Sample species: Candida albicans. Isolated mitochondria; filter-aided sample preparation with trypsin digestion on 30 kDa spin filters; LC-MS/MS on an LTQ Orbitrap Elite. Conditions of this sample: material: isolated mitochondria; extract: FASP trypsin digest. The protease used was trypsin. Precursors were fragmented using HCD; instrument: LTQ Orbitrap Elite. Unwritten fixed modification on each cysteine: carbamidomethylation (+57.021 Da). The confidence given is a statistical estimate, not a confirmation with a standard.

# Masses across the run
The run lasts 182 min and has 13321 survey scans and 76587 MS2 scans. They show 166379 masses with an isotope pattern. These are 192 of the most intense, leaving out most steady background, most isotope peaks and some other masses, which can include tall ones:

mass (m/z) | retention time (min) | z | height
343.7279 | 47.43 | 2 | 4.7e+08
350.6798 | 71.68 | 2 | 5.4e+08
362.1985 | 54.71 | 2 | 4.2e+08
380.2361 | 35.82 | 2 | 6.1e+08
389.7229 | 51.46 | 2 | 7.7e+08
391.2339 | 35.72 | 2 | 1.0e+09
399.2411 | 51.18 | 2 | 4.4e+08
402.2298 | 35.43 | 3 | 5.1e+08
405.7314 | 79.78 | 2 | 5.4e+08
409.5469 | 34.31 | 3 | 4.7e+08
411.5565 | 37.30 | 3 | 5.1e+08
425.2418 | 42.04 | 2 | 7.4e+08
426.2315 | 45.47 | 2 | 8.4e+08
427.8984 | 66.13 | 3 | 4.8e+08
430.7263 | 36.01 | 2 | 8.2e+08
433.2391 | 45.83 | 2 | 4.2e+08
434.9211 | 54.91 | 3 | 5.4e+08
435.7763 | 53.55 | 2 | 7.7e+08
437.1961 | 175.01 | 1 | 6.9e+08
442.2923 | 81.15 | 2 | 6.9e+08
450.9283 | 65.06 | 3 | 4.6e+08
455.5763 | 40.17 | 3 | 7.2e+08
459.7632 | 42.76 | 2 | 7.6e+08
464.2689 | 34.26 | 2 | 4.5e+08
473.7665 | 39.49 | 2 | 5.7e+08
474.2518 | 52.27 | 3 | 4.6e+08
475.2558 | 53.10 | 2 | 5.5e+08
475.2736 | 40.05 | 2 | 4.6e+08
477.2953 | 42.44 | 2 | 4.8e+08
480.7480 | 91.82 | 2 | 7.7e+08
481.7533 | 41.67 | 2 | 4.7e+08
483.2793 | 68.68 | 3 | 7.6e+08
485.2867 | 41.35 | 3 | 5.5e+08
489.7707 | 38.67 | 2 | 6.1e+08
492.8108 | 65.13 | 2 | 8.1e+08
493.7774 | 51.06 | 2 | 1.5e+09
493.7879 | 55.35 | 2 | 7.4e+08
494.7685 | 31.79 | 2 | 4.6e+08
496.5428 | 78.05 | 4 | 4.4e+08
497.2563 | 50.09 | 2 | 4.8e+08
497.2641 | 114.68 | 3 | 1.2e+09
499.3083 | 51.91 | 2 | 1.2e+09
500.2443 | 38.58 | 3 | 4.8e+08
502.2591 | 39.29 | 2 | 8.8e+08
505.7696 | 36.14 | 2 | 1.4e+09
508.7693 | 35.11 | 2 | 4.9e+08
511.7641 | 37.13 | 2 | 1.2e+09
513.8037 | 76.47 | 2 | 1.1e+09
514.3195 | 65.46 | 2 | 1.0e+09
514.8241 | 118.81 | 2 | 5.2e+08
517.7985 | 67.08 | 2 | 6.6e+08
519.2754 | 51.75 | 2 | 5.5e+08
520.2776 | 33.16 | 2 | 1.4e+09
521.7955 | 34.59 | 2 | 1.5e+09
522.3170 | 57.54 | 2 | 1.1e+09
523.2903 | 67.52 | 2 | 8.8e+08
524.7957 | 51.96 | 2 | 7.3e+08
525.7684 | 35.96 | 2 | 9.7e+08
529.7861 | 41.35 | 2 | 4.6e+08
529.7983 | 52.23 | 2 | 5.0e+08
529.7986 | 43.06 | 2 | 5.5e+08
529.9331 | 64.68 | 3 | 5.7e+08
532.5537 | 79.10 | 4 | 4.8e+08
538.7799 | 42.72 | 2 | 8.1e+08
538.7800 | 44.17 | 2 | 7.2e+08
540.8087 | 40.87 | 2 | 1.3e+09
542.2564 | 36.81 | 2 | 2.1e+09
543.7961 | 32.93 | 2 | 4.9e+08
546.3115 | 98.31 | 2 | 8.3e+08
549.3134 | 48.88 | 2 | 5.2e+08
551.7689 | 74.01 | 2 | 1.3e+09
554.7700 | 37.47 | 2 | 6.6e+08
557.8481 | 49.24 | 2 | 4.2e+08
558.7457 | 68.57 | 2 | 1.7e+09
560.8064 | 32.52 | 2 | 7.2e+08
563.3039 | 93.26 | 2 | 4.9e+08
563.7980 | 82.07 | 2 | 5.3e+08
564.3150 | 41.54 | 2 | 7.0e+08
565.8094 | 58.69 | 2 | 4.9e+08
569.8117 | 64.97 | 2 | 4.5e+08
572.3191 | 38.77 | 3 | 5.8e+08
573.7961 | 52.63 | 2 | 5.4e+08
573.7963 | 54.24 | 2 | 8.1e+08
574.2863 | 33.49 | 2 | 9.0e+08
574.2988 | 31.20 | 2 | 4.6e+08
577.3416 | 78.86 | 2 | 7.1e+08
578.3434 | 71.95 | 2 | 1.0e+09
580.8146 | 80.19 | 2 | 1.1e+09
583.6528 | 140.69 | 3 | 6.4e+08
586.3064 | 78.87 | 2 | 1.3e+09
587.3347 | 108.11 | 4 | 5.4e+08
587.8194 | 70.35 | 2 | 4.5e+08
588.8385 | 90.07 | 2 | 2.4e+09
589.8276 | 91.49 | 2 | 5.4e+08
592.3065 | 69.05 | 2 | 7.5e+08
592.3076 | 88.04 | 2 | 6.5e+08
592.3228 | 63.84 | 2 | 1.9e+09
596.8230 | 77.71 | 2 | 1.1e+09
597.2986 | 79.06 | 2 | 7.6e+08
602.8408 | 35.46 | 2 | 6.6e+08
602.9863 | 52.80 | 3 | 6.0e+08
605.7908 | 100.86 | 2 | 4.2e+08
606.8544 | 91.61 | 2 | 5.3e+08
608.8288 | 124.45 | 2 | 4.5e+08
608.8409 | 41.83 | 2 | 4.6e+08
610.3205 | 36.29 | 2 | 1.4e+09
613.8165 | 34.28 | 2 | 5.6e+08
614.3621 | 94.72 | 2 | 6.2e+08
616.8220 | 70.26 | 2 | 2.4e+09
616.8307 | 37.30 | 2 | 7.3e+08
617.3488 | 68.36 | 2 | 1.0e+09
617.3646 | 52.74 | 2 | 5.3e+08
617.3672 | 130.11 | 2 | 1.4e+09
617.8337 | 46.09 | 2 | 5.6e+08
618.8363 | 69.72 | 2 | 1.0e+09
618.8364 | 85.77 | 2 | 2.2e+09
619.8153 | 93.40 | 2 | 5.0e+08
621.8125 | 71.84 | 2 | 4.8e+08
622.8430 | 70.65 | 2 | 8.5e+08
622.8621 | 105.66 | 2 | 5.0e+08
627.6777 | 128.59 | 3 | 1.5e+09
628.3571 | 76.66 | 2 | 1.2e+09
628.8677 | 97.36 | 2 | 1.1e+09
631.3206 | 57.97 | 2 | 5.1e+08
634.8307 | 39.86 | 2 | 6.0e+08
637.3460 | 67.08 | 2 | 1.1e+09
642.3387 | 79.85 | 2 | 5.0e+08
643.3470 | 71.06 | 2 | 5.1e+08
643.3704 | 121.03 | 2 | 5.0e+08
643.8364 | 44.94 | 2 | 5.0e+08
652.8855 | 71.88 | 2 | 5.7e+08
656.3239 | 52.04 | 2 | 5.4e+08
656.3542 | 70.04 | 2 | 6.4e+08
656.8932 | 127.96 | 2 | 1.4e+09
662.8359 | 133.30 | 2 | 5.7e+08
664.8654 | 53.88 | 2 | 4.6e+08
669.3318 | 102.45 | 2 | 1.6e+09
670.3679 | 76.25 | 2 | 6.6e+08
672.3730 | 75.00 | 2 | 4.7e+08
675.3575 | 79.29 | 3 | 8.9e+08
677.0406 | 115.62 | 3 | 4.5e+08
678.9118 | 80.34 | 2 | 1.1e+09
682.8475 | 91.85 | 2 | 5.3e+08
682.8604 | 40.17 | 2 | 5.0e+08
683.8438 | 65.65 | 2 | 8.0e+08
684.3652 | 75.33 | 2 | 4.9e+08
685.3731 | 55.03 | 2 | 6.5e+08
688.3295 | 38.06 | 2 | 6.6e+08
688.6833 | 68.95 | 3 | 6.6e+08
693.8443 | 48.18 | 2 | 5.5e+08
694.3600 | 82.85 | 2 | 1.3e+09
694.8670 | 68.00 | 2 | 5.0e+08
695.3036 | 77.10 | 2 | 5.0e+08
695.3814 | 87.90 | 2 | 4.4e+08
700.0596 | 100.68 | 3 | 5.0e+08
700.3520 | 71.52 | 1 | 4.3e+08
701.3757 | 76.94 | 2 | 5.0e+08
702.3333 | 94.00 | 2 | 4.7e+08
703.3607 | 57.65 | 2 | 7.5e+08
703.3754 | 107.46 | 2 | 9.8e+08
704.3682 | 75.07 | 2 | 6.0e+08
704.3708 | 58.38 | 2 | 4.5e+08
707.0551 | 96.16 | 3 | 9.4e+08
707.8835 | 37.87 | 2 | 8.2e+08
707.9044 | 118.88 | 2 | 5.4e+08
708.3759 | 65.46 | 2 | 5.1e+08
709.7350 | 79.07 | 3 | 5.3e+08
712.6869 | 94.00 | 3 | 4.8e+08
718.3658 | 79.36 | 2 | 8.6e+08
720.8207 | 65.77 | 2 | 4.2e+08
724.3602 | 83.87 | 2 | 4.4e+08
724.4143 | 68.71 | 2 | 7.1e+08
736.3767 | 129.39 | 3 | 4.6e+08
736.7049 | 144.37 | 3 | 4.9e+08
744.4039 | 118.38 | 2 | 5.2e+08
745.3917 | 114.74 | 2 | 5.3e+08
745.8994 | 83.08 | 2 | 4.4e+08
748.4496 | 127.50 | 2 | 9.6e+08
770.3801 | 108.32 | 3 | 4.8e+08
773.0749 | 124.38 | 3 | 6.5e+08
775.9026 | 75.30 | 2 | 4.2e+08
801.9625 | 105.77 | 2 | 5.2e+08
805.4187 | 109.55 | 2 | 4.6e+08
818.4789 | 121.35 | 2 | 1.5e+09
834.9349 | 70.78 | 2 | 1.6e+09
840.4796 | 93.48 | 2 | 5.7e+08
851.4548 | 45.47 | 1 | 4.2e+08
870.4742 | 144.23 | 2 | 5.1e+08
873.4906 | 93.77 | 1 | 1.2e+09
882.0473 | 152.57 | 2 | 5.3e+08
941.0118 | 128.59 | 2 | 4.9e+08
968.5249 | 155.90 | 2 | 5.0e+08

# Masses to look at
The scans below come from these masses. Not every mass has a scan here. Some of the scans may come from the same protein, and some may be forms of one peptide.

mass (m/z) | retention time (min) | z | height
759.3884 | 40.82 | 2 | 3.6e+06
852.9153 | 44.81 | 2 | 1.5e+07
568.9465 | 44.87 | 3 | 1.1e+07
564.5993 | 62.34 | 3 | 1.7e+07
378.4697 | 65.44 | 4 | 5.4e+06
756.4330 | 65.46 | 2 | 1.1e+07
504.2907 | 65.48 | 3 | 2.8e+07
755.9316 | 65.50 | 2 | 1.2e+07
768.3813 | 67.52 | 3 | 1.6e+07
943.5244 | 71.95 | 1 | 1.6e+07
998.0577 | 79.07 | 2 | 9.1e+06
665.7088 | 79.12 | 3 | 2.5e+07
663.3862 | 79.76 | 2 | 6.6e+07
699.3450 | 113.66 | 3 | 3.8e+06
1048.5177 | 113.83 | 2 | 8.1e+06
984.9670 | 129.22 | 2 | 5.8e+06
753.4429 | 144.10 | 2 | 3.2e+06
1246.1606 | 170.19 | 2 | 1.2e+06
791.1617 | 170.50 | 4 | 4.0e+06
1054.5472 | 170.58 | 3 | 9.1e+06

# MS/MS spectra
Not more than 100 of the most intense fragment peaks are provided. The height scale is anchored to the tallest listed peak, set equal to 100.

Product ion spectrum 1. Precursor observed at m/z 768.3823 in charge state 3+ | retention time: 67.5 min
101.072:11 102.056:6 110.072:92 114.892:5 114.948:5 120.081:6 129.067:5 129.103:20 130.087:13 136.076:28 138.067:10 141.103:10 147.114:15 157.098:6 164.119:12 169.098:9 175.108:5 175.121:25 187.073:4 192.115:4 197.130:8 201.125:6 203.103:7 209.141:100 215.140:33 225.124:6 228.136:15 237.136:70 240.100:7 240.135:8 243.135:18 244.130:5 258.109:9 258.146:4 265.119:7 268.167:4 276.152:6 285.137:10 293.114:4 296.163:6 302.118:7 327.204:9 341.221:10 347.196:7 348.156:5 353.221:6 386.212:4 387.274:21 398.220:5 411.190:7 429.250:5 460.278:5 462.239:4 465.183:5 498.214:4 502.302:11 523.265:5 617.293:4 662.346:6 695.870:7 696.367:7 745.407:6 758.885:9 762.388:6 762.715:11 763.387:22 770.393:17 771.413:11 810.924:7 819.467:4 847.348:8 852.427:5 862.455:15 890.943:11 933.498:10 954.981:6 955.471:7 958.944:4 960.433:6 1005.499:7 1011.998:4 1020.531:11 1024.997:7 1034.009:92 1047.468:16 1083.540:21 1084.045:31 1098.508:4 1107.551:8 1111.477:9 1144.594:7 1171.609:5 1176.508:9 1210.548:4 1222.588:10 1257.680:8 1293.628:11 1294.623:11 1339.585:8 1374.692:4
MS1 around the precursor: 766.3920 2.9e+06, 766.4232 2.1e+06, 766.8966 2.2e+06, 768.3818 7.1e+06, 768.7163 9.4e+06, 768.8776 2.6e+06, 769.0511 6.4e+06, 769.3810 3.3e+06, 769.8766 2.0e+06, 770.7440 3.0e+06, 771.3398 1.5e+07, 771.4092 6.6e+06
Best match: HVGTQCMVTTGGTSLRDDIVR
Chance of being right: 0.99
Source protein: ATP-dependent RNA helicase DHH1 (DHH1, Q5AAW3)
Peak labels:
immonium Q: 101.072
immonium H: 110.072
int. VG-CO: 129.103
int. VG: 157.098
int. TT-CO: 175.108
y1: 175.121
int. VT: 201.125
int. TT: 203.103
a2: 209.141
b2: 237.136
int. VGT-H2O: 240.135
int. VGT: 258.146
y3: 387.274
y4: 502.302
b5: 523.265
y13^2: 695.870
y13^2 13C: 696.367
y14^2: 745.407
precursor-H2O^3: 762.388
precursor-NH3^3: 762.715
y15^2: 810.924
y16^2: 890.943
y17^2: 954.981
b18^2: 958.944
y18^2: 1005.499
y19-H2O^2: 1024.997
y19^2: 1034.009
y20^2: 1083.540
y20^2 13C: 1084.045
y11-NH3: 1171.609

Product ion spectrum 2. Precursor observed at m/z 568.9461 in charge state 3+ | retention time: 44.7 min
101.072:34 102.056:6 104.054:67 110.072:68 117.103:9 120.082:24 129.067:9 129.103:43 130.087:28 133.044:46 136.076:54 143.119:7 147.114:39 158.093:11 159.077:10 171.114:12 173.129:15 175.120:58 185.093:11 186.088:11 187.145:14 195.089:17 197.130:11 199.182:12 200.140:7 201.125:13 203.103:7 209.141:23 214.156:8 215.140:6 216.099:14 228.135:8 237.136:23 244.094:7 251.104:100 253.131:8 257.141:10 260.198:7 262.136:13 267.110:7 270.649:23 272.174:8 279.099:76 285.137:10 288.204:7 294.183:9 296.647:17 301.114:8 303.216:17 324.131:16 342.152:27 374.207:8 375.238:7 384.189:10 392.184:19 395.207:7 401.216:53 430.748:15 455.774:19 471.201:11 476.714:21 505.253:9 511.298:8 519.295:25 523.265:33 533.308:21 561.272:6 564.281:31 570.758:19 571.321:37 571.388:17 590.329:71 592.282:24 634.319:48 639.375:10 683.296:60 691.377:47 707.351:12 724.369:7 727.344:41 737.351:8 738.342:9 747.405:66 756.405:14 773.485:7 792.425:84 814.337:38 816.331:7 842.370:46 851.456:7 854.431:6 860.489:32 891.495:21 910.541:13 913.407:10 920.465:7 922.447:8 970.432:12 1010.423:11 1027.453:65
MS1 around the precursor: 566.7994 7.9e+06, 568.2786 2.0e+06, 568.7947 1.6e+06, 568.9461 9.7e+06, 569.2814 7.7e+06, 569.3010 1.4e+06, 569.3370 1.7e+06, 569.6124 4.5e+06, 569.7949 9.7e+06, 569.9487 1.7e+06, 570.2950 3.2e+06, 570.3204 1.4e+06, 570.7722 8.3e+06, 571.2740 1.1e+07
Compared with scan 1, this peptide measures about 598.31 Da lighter. Recurring here: that scan's b2, b5 and y1.
Best match: HVGTQCMVTTGGTSLR
Chance of being right: 0.99
Source protein: ATP-dependent RNA helicase DHH1 (DHH1, Q5AAW3)
Peak labels:
immonium Q: 101.072
immonium M: 104.054
immonium H: 110.072
immonium C(cam): 133.044
y1-NH3: 158.093
y1: 175.120
a2: 209.141
int. TGG: 216.099
b2: 237.136
b5-H2O^2: 253.131
b5^2: 262.136
y2: 288.204
b6^2: 342.152
y3: 375.238
b4: 395.207
b5-H2O: 505.253
b5: 523.265
y5: 533.308
y6: 590.329
b6: 683.296
y7: 691.377
y8: 792.425
b7: 814.337
y9: 891.495
b8: 913.407

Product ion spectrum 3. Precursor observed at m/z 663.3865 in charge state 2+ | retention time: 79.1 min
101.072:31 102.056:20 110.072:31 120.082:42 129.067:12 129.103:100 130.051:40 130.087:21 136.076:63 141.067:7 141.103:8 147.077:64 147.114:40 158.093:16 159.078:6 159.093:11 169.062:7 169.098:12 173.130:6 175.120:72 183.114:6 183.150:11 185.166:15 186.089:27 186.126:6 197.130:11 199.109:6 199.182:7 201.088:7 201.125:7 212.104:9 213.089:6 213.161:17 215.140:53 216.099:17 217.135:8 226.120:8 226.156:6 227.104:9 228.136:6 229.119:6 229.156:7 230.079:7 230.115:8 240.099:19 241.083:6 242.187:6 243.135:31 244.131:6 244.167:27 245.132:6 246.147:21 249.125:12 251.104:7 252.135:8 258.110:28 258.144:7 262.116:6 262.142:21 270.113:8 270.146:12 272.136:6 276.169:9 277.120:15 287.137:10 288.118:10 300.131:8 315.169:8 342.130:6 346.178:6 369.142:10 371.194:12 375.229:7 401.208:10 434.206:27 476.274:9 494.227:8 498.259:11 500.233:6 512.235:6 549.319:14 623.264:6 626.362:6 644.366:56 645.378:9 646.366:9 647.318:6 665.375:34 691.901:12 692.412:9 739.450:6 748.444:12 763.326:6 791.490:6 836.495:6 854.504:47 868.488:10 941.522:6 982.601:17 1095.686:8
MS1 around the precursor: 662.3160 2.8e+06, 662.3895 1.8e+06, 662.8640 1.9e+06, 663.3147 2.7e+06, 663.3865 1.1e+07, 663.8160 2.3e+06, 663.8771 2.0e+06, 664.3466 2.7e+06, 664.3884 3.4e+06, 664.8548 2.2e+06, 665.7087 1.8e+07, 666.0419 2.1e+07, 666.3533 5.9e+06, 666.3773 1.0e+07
Best match: TEIKPIPATIDK
Chance of being right: 0.90
Source protein: ATP-dependent RNA helicase DHH1 (DHH1, Q5AAW3)
Peak labels:
immonium E: 102.056
y1-H2O: 129.103
y1-NH3: 130.087
y1: 147.114
b2-H2O: 213.089
y2-H2O: 244.131
y2: 262.142
y3: 375.229
y4: 476.274
y6-H2O: 626.362
y6: 644.366
y8-H2O: 836.495
y8: 854.504
y9: 982.601
y10: 1095.686

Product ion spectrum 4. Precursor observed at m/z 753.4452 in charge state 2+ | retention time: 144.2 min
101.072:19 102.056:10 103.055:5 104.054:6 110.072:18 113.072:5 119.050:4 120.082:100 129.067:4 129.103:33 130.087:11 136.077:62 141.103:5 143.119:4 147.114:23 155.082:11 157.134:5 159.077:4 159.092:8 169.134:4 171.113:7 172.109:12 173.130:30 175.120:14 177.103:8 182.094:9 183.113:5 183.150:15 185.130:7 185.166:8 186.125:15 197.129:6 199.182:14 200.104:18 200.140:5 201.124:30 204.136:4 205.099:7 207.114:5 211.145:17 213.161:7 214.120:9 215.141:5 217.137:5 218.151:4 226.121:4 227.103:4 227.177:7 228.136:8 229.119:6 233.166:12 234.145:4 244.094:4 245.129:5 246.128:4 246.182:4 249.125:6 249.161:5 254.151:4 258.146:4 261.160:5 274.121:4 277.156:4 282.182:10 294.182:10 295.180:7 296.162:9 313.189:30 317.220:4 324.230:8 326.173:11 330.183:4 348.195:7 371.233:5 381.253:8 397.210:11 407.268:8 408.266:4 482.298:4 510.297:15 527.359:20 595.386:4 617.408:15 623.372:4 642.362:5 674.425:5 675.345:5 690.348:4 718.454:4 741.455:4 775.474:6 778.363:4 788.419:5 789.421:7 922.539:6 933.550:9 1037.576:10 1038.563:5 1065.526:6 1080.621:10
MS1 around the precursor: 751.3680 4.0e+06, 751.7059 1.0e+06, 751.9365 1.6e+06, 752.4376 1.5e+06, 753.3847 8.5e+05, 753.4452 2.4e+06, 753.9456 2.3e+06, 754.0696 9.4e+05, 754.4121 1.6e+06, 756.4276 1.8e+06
Best match: QALLFSATFPLAVK
Chance of being right: 0.99
Source protein: ATP-dependent RNA helicase DHH1 (DHH1, Q5AAW3)
Peak labels:
a1: 101.072
immonium F: 120.082
y1-H2O: 129.103
y1-NH3: 130.087
y1: 147.114
a2: 172.109
b2-H2O: 182.094
b2: 200.104
y2: 246.182
int. PLA: 282.182
b3-H2O: 295.180
b3-NH3: 296.162
b3: 313.189
y3: 317.220
int. LFS-H2O: 330.183
int. LFS: 348.195
int. PLAV: 381.253
b4-H2O: 408.266
y5: 527.359
b6-H2O: 642.362
y6: 674.425
y7: 775.474
y9: 933.550
y10: 1080.621

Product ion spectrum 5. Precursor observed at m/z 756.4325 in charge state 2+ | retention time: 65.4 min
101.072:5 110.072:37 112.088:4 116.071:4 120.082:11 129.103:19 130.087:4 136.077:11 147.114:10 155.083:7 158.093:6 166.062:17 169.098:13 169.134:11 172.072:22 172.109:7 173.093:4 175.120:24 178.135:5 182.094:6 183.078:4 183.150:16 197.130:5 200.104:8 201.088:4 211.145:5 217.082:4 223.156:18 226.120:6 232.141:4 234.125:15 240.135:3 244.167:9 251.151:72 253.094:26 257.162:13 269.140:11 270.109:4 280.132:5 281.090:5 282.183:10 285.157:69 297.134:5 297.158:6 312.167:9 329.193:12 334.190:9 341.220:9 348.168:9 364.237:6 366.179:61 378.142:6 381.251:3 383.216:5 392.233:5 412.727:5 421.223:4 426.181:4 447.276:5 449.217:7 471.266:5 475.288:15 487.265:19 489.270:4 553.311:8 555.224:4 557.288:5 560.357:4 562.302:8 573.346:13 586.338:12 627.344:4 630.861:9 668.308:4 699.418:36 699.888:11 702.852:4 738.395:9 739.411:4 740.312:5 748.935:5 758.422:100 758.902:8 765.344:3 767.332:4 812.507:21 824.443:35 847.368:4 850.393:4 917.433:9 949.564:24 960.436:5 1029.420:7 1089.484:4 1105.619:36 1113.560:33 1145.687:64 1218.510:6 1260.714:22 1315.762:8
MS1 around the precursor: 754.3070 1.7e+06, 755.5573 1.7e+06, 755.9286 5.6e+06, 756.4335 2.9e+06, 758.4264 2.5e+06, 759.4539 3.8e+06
Best match: LHDPVHILVGTPGR with an M+1 precursor
Chance of being right: 0.99
Source protein: ATP-dependent RNA helicase DHH1 (DHH1, Q5AAW3)
Peak labels:
immonium H: 110.072
immonium R-NH3: 112.088
y1-NH3: 158.093
y1: 175.120
a2: 223.156
y2: 232.141
b2: 251.151
y3-NH3: 312.167
y3: 329.193
int. PVH: 334.190
b3-H2O: 348.168
int. HIL: 364.237
b3: 366.179
int. PVHI: 447.276
int. HDPV: 449.217
y9^2: 475.288
y5: 487.265
int. PVHIL: 560.357
b5: 562.302
y11^2: 573.346
y6: 586.338
y12^2: 630.861
y7: 699.418
y8: 812.507
y9: 949.564
y11: 1145.687
y12: 1260.714

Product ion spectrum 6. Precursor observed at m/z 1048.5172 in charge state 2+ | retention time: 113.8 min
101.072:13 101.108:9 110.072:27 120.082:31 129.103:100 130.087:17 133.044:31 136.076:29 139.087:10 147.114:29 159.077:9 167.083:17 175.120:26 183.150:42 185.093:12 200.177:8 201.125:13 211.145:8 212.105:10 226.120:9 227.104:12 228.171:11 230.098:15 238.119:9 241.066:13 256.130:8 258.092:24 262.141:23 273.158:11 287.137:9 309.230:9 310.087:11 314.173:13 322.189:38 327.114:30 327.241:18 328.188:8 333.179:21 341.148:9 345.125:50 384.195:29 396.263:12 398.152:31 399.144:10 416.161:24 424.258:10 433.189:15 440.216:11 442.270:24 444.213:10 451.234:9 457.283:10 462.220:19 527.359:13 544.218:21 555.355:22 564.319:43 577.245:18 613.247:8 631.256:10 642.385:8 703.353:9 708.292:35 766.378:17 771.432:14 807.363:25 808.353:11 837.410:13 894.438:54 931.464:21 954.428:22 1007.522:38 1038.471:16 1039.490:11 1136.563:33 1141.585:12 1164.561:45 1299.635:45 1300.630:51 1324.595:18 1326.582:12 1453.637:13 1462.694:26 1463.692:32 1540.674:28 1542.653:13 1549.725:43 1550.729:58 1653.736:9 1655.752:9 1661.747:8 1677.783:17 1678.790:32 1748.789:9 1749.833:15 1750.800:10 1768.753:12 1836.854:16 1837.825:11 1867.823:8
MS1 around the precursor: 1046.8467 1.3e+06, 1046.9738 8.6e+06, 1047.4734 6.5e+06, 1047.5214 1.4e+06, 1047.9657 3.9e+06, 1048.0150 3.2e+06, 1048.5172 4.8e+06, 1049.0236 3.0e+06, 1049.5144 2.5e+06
Best match: KVVDLSECPLFVMDEADK with an M+1 precursor
Chance of being right: 0.99
Source protein: ATP-dependent RNA helicase DHH1 (DHH1, Q5AAW3)
Peak labels:
a1: 101.108
immonium F: 120.082
y1-H2O: 129.103
y1-NH3: 130.087
immonium C(cam): 133.044
y1: 147.114
a2: 200.177
b2-NH3: 211.145
b2: 228.171
y2: 262.141
b3-H2O: 309.230
int. VVD: 314.173
b3: 327.241
int. VDL: 328.188
y3: 333.179
b4-H2O: 424.258
b4: 442.270
y4-H2O: 444.213
int. PLFV: 457.283
y4: 462.220
a5: 527.359
b5: 555.355
y5: 577.245
b6: 642.385
int. PLFVMD: 703.353
y6: 708.292
b7: 771.432
y7: 807.363
b8: 931.464
y8: 954.428
precursor-NH3^2: 1039.490
b10: 1141.585
y10: 1164.561
y11: 1324.595
y12: 1453.637
y13: 1540.674
y14: 1653.736
y15-H2O: 1750.800
y15: 1768.753
y16: 1867.823

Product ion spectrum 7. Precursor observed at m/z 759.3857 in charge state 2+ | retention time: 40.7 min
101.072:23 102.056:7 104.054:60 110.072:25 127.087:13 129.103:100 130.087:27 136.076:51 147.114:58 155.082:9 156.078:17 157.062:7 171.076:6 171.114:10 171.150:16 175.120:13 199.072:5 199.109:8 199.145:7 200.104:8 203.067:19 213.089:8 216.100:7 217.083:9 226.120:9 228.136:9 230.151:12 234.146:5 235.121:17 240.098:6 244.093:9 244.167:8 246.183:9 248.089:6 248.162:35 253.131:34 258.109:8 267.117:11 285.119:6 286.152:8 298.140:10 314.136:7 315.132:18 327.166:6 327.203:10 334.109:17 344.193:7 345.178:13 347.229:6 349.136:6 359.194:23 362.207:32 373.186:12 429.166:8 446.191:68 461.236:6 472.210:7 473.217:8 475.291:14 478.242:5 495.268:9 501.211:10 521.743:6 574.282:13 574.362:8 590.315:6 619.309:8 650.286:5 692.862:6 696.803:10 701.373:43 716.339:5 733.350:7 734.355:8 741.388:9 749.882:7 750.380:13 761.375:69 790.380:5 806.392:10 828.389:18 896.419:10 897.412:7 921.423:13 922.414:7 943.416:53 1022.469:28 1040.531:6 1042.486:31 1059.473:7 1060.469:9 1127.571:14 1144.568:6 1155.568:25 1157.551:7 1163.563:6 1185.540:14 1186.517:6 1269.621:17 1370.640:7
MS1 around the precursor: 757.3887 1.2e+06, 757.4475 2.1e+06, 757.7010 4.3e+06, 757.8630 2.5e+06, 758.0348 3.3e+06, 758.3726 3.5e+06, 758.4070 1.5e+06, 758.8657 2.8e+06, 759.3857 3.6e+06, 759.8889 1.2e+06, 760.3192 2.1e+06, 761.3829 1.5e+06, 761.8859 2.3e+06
Best match: DTRPQTEDVLNTK with an M+1 precursor
Chance of being right: 0.99
Source protein: ATP-dependent RNA helicase DHH1 (DHH1, Q5AAW3)
Peak labels:
immonium Q: 101.072
immonium E: 102.056
y1-H2O: 129.103
y1-NH3: 130.087
y1: 147.114
b2-H2O: 199.072
b2: 217.083
y2-H2O: 230.151
y2: 248.162
int. PQT: 327.166
int. VLN: 327.203
y3-H2O: 344.193
y3-NH3: 345.178
y3: 362.207
b3: 373.186
b8^2: 472.210
y4: 475.291
b9^2: 521.743
y5: 574.362
y12-NH3^2: 692.862
y12^2: 701.373
precursor-H2O^2: 749.882
precursor-NH3^2: 750.380
b7: 828.389
b8: 943.416
b9: 1042.486
y10-NH3: 1127.571
b10: 1155.568
b11: 1269.621

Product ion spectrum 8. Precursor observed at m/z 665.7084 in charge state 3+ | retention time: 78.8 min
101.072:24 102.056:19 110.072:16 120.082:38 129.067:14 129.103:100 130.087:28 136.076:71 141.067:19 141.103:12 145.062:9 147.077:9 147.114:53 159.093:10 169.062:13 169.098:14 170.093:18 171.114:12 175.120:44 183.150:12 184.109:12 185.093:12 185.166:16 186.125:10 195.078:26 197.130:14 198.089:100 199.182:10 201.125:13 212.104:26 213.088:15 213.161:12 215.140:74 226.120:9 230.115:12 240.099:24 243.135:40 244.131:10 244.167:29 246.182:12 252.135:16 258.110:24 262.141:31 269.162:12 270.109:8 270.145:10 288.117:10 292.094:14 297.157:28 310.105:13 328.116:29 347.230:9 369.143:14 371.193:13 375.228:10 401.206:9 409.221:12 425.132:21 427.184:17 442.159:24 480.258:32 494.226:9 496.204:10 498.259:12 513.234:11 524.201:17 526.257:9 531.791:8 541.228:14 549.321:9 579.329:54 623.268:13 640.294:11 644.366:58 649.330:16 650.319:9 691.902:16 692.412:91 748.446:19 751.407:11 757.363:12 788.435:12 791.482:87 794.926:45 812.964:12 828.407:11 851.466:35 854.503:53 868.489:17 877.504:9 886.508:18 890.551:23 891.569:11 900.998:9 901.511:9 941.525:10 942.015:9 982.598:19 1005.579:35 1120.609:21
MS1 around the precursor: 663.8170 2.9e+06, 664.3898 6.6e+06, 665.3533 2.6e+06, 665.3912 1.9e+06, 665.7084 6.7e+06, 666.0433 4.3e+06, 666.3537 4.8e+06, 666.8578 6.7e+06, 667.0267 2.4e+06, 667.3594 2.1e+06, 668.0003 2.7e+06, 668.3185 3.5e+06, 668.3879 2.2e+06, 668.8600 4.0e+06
Relative to scan 3, the neutral mass is about 669.34 Da heavier. Recurring here: scan 3's y1, y2, y3, y6, y8 and y9.
Best match: IEQELGTEIKPIPATIDK
Chance of being right: 0.99
Source protein: ATP-dependent RNA helicase DHH1 (DHH1, Q5AAW3)
Peak labels:
immonium Q: 101.072
immonium E: 102.056
y1-H2O: 129.103
y1-NH3: 130.087
y1: 147.114
a2: 215.140
b2: 243.135
y2-H2O: 244.131
int. PAT-H2O: 252.135
y2: 262.141
int. PAT: 270.145
b3: 371.193
y3: 375.228
int. ELGT: 401.206
int. PATID: 498.259
y6: 644.366
y13^2: 691.902
y14^2: 748.446
y15^2: 812.964
y8: 854.503
y16-NH3^2: 868.489
y17^2: 941.525
y9: 982.598
Probable co-eluting peptide: NPDDVVIVAAYR, 2+, precursor 666.35. Ions: y1 175.120, b2 212.104, y3 409.221, b4 442.159, y4 480.258, b5 541.228, y5 579.329, b6 640.294, y6 692.412, y7 791.482, y8 890.551, y9 1005.579, y10 1120.609

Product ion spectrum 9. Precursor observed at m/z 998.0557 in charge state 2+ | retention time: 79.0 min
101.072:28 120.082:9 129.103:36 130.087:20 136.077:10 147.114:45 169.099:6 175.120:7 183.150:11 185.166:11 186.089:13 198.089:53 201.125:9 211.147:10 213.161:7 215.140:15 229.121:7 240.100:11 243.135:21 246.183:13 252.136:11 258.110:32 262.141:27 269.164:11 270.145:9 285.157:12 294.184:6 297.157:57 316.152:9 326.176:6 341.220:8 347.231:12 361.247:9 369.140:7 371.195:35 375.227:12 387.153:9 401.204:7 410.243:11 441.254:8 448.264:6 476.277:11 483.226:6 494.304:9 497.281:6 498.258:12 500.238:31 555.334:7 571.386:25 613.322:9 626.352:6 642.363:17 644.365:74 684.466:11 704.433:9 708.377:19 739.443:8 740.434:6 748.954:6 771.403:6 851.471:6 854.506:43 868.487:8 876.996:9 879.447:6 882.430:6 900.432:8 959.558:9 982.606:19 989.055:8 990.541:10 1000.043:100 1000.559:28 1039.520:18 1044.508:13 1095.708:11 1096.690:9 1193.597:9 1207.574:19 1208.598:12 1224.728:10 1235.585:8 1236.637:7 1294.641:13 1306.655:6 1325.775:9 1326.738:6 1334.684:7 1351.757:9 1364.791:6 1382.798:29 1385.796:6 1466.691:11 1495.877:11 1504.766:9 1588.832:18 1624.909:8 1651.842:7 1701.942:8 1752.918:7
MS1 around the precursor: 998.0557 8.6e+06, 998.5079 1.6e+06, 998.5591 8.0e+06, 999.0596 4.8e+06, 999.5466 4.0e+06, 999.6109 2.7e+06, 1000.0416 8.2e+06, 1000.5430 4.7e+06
The same neutral mass as scan 8, at another charge and at about the same time. Recurring here: that scan's b2, b3, y1, y2, y3, y6, y8 and y9.
Best match: IEQELGTEIKPIPATIDK
Chance of being right: 0.99
Source protein: ATP-dependent RNA helicase DHH1 (DHH1, Q5AAW3)
Peak labels:
immonium Q: 101.072
y1-H2O: 129.103
y1-NH3: 130.087
y1: 147.114
a2: 215.140
b2: 243.135
int. PAT-H2O: 252.136
y2: 262.141
int. PAT: 270.145
int. EQE-H2O: 369.140
b3: 371.195
y3: 375.227
int. EQE: 387.153
int. ELGT: 401.204
y4: 476.277
int. PATID: 498.258
b4: 500.238
b5: 613.322
y6-H2O: 626.352
y6: 644.365
y7-H2O: 739.443
y8: 854.506
y16-NH3^2: 868.487
y16^2: 876.996
b8-H2O: 882.430
b8: 900.432
y9: 982.606
precursor-H2O^2: 989.055
y11: 1224.728
y12: 1325.775
b12: 1351.757
y13-H2O: 1364.791
y13: 1382.798
y14: 1495.877

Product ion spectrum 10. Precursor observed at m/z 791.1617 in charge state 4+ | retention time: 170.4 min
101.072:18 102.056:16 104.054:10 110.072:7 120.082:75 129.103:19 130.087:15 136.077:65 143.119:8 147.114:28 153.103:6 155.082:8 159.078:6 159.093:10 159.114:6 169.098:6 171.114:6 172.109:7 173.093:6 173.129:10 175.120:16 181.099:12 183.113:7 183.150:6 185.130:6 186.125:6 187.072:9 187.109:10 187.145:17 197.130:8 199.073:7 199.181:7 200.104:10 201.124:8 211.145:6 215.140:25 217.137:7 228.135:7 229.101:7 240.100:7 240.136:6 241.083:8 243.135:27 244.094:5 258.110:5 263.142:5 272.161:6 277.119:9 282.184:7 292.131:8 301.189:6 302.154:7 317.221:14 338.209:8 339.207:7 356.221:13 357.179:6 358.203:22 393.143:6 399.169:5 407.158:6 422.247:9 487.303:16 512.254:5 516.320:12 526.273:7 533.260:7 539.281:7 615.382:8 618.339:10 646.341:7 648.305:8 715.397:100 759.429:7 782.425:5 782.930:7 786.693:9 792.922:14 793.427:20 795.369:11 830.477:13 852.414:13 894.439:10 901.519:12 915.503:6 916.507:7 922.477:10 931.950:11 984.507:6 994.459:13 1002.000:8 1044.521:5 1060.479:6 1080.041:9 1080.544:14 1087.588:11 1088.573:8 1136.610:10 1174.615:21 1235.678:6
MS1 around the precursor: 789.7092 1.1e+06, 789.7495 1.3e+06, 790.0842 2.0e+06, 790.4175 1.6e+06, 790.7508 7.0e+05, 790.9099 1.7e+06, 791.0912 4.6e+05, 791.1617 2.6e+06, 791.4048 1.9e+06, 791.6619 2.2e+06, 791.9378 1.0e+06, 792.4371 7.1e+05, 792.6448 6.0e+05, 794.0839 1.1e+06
Best match: ELLMGIFEAGFEKPSPIQEESIPMALAGR with an M+1 precursor
Chance of being right: 0.90
Source protein: ATP-dependent RNA helicase DHH1 (DHH1, Q5AAW3)
Peak labels:
immonium Q: 101.072
a1: 102.056
immonium M: 104.054
immonium F: 120.082
y1: 175.120
a2: 215.140
int. EAG-H2O: 240.100
b2: 243.135
int. EAG: 258.110
int. LMG: 302.154
b3-H2O: 338.209
int. PIQ: 339.207
b3: 356.221
y7^2: 358.203
y5: 487.303
b5-H2O: 526.273
y6: 618.339
y7: 715.397

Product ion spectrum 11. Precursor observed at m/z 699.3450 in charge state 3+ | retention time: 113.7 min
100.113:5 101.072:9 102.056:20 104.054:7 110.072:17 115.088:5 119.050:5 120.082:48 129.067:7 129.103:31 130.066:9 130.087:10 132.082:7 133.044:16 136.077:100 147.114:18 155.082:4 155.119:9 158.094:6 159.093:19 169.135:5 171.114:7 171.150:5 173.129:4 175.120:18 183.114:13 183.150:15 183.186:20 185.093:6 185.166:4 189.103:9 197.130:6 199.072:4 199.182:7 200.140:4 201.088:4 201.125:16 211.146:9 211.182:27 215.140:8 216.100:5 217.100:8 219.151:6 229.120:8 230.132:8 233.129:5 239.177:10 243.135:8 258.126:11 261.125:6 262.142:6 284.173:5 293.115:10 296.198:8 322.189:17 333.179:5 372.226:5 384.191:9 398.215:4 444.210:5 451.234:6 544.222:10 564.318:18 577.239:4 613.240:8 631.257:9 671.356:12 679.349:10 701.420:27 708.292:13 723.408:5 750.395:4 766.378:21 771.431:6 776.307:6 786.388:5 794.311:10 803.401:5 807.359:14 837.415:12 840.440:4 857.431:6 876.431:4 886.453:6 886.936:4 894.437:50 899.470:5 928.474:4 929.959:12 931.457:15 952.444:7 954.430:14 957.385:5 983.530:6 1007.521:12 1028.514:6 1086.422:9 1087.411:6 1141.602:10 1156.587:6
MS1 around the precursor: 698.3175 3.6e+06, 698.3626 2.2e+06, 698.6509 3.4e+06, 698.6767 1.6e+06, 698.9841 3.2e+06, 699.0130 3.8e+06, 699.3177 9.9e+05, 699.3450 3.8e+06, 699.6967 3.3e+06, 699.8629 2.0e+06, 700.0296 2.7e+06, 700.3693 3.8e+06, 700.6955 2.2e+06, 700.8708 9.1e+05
Best match: KVVDLSECPLFVMDEADK with an M+1 precursor
Chance of being right: 0.99
Source protein: ATP-dependent RNA helicase DHH1 (DHH1, Q5AAW3)
Peak labels:
immonium E: 102.056
immonium M: 104.054
immonium F: 120.082
y1-H2O: 129.103
y1-NH3: 130.087
immonium C(cam): 133.044
y1: 147.114
b3-H2O^2: 155.119
b2-NH3: 211.146
y2: 262.142
y3: 333.179
y4-H2O: 444.210
y6: 708.292
b7: 771.431
y7: 807.359
b8: 931.457
y8: 954.430
b9: 1028.514
b10: 1141.602

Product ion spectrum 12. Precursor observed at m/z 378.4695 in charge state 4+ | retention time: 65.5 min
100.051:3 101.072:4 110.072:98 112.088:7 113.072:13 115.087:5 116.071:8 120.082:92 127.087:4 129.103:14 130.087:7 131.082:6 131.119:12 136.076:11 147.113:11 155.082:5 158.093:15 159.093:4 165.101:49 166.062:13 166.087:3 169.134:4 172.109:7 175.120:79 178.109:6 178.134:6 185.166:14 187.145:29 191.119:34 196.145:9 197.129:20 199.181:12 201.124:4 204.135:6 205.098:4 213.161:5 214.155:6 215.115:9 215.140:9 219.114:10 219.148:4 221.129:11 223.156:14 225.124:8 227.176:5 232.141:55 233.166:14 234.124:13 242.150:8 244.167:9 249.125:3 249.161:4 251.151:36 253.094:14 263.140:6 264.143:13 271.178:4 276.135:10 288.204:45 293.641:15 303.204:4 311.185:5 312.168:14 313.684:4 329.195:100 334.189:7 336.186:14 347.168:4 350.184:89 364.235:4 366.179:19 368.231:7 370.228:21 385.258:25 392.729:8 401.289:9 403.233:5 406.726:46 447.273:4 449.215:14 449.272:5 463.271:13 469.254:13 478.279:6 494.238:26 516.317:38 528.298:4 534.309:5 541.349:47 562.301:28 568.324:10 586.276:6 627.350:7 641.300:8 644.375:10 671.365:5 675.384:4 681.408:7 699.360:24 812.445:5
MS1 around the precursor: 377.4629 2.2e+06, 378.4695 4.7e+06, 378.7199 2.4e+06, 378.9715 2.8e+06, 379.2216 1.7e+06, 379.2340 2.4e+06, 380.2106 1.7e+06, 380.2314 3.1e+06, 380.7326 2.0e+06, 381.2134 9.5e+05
Best match: LHDPVHILVGTPGR
Chance of being right: 0.99
Source protein: ATP-dependent RNA helicase DHH1 (DHH1, Q5AAW3)
Peak labels:
immonium H: 110.072
immonium R-NH3: 112.088
int. PG-CO: 127.087
int. PG: 155.082
y1-NH3: 158.093
y3^2: 165.101
int. PV-CO: 169.134
y1: 175.120
int. LV-CO: 185.166
int. PV: 197.129
int. IL-CO: 199.181
int. LV: 213.161
y2-NH3: 215.115
a2: 223.156
int. IL: 227.176
y2: 232.141
b2: 251.151
int. HD: 253.094
y3-H2O: 311.185
y3-NH3: 312.168
y3: 329.195
int. PVH: 334.189
b6^2: 350.184
int. HIL: 364.235
b3: 366.179
b7^2: 406.726
int. PVHI: 447.273
int. HDPV: 449.215
b8^2: 463.271
y5-H2O: 469.254
a5: 534.309
b5: 562.301
y6-H2O: 568.324
a6: 671.365
y7-H2O: 681.408
b6: 699.360
b7: 812.445

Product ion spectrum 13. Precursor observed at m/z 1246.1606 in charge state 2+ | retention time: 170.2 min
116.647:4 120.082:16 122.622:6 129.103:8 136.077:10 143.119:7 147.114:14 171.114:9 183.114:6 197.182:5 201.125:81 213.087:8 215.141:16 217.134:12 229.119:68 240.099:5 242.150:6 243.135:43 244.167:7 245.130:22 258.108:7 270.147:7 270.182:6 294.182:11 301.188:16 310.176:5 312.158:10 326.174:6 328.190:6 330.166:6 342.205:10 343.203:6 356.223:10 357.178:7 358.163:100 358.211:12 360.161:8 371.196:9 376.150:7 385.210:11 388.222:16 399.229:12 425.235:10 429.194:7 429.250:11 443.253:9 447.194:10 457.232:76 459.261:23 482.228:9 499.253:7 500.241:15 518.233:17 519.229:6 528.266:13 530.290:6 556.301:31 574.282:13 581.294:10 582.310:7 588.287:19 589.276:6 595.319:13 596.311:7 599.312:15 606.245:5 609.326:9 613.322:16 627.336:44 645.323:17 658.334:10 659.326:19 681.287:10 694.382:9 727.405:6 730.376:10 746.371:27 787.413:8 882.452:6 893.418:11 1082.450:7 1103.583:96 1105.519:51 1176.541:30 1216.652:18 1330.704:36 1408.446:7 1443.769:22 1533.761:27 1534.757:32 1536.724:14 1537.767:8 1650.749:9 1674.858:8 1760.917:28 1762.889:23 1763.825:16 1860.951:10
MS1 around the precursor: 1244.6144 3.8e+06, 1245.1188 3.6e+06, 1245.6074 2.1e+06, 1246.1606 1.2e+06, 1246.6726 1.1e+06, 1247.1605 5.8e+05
Best match: unknown

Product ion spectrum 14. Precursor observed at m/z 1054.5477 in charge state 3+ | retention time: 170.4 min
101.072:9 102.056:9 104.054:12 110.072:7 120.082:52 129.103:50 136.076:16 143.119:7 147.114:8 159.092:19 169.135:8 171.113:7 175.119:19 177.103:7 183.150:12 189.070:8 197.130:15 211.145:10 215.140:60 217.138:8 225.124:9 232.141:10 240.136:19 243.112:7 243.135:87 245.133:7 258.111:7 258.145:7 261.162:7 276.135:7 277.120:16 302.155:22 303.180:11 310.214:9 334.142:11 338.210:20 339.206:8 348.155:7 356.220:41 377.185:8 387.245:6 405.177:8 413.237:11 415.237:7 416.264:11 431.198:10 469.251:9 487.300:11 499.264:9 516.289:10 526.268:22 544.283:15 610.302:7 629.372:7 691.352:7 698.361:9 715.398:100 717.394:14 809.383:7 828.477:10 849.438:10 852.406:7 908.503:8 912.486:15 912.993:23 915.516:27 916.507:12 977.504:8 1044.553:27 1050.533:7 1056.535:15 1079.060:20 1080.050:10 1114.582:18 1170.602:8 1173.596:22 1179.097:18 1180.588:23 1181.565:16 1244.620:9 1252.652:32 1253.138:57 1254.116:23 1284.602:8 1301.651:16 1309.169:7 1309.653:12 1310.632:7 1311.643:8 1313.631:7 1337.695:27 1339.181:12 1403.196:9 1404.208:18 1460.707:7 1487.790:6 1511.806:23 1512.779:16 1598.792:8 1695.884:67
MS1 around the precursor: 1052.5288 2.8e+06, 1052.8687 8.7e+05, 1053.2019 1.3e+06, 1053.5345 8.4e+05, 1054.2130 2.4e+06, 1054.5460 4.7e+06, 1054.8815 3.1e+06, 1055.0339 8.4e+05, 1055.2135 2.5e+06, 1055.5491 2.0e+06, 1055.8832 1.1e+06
Best match: ELLMGIFEAGFEKPSPIQEESIPMALAGR with an M+1 precursor
Chance of being right: 0.99
Source protein: ATP-dependent RNA helicase DHH1 (DHH1, Q5AAW3)
Peak labels:
immonium Q: 101.072
a1: 102.056
immonium M: 104.054
immonium F: 120.082
int. GI-CO: 143.119
int. GI: 171.113
y1: 175.119
int. PI-CO: 183.150
int. MG: 189.070
int. PI: 211.145
a2: 215.140
int. LM-CO: 217.138
b2-H2O: 225.124
y2: 232.141
int. EK-H2O: 240.136
b2: 243.135
int. LM: 245.133
int. QE: 258.111
int. EK: 258.145
int. IF: 261.162
int. AGF: 276.135
int. FE: 277.120
int. LMG: 302.155
y3: 303.180
int. GFE: 334.142
b3-H2O: 338.210
int. PIQ: 339.206
int. FEA: 348.155
b3: 356.220
int. FEAG: 405.177
int. LLMG: 415.237
y4: 416.264
b4-H2O: 469.251
y5: 487.300
a5: 516.289
b5-H2O: 526.268
b5: 544.283
y7-NH3: 698.361
y7: 715.398
y8: 828.477
y17^2: 912.486
y17^2 13C: 912.993
y9: 915.516
y10: 1044.553
y19^2: 1050.533
y20^2: 1079.060
y21^2: 1114.582
y22-NH3^2: 1170.602
y11: 1173.596
y22^2: 1179.097
y23^2: 1252.652
y12: 1301.651
y24^2: 1309.169
y25^2: 1337.695
y26^2: 1403.196
y14: 1511.806
y16: 1695.884

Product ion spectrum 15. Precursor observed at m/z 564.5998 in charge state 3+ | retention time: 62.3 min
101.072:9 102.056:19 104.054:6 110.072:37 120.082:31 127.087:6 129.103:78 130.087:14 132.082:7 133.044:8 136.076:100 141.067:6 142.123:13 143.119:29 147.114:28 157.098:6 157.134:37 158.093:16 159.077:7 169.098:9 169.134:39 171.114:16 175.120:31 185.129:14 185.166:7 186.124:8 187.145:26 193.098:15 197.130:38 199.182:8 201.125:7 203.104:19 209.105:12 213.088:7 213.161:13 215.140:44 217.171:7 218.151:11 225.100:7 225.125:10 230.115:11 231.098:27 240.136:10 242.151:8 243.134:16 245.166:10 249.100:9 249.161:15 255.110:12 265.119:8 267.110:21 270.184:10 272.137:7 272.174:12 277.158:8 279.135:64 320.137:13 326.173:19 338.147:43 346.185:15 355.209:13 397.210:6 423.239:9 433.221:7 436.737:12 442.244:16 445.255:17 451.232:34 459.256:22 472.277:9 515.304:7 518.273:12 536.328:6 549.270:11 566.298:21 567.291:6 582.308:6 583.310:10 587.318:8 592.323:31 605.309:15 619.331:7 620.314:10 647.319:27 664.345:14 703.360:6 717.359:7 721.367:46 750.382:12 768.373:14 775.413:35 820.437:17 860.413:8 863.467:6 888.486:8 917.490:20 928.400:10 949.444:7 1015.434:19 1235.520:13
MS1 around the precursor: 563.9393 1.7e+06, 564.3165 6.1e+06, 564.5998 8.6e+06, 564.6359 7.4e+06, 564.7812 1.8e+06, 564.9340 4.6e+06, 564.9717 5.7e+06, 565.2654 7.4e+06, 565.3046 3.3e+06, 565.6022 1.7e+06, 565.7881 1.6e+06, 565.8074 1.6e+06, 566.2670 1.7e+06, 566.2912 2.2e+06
Best match: ITELGYSCYYSHAK
Chance of being right: 0.99
Source protein: ATP-dependent RNA helicase DHH1 (DHH1, Q5AAW3)
Peak labels:
immonium E: 102.056
immonium H: 110.072
y1-H2O: 129.103
y1-NH3: 130.087
immonium C(cam): 133.044
immonium Y: 136.076
y1: 147.114
a2: 187.145
b2-H2O: 197.130
y2-NH3: 201.125
b2: 215.140
y2: 218.151
b3-H2O: 326.173
y3: 355.209
y4: 442.244
y5: 605.309
y6: 768.373
y7: 928.400
y8: 1015.434
y10: 1235.520

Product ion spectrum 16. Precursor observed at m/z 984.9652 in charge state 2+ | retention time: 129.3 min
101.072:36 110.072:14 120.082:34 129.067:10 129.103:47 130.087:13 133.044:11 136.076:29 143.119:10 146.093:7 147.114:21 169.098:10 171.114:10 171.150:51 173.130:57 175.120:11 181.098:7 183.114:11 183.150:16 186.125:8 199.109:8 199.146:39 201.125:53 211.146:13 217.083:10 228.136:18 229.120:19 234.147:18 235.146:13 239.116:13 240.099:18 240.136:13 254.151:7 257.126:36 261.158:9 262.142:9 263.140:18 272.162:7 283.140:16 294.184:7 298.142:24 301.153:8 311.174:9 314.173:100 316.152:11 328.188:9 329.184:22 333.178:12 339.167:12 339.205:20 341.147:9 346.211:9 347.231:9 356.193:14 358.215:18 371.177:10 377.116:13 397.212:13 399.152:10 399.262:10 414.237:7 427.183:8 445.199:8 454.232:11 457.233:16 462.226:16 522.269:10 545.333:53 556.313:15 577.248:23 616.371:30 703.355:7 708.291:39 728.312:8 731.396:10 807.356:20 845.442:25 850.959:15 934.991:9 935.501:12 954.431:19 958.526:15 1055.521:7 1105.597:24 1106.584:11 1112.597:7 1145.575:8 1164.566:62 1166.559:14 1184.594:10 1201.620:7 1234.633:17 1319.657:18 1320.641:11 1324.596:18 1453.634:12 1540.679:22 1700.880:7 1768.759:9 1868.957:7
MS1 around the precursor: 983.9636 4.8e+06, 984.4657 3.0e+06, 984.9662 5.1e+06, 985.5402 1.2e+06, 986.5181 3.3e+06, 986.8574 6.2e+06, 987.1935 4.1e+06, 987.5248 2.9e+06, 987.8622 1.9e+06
Best match: VVDLSECPLFVMDEADK with an M+2 precursor
Chance of being right: 0.99
Source protein: ATP-dependent RNA helicase DHH1 (DHH1, Q5AAW3)
Peak labels:
immonium F: 120.082
y1-H2O: 129.103
y1-NH3: 130.087
immonium C(cam): 133.044
y1: 147.114
a2: 171.150
b2: 199.146
y2: 262.142
b3: 314.173
y3-NH3: 316.152
int. VDL: 328.188
y3: 333.178
int. PLF: 358.215
int. CPL: 371.177
int. SEC: 377.116
y4-NH3: 445.199
y4: 462.226
y5: 577.248
int. PLFVMD: 703.355
y6: 708.291
y7: 807.356
y8: 954.431
y10: 1164.566
y11: 1324.596
y12: 1453.634
y13: 1540.679

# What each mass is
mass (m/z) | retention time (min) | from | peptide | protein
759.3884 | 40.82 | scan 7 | DTRPQTEDVLNTK with an M+1 precursor | DHH1
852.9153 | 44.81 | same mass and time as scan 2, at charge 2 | HVGTQCMVTTGGTSLR | DHH1
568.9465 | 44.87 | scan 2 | HVGTQCMVTTGGTSLR | DHH1
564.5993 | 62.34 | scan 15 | ITELGYSCYYSHAK | DHH1
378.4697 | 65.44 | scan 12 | LHDPVHILVGTPGR | DHH1
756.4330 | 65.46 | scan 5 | LHDPVHILVGTPGR with an M+1 precursor | DHH1
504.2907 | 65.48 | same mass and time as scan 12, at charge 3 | LHDPVHILVGTPGR | DHH1
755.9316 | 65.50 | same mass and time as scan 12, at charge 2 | LHDPVHILVGTPGR | DHH1
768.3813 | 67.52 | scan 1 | HVGTQCMVTTGGTSLRDDIVR | DHH1
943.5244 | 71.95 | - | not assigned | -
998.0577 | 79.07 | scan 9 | IEQELGTEIKPIPATIDK | DHH1
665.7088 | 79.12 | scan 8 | IEQELGTEIKPIPATIDK | DHH1
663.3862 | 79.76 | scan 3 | TEIKPIPATIDK | DHH1
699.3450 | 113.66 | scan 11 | KVVDLSECPLFVMDEADK with an M+1 precursor | DHH1
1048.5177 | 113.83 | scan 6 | KVVDLSECPLFVMDEADK with an M+1 precursor | DHH1
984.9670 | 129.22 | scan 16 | VVDLSECPLFVMDEADK with an M+2 precursor | DHH1
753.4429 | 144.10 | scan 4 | QALLFSATFPLAVK | DHH1
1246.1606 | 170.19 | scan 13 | not assigned | -
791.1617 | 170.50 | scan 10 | ELLMGIFEAGFEKPSPIQEESIPMALAGR with an M+1 precursor | DHH1
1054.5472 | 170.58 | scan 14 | ELLMGIFEAGFEKPSPIQEESIPMALAGR with an M+1 precursor | DHH1

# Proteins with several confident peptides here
- Scans 1, 2, 3, 4, 5, 6, 7, 8, 9, 10, 11, 12, 14, 15 and 16: 11 peptides of ATP-dependent RNA helicase DHH1 (DHH1, Q5AAW3). These scans cover residues 16-28, 40-68, 124-158, 166-183, 205-218, 287-300 and 382-399 of its 549 residues.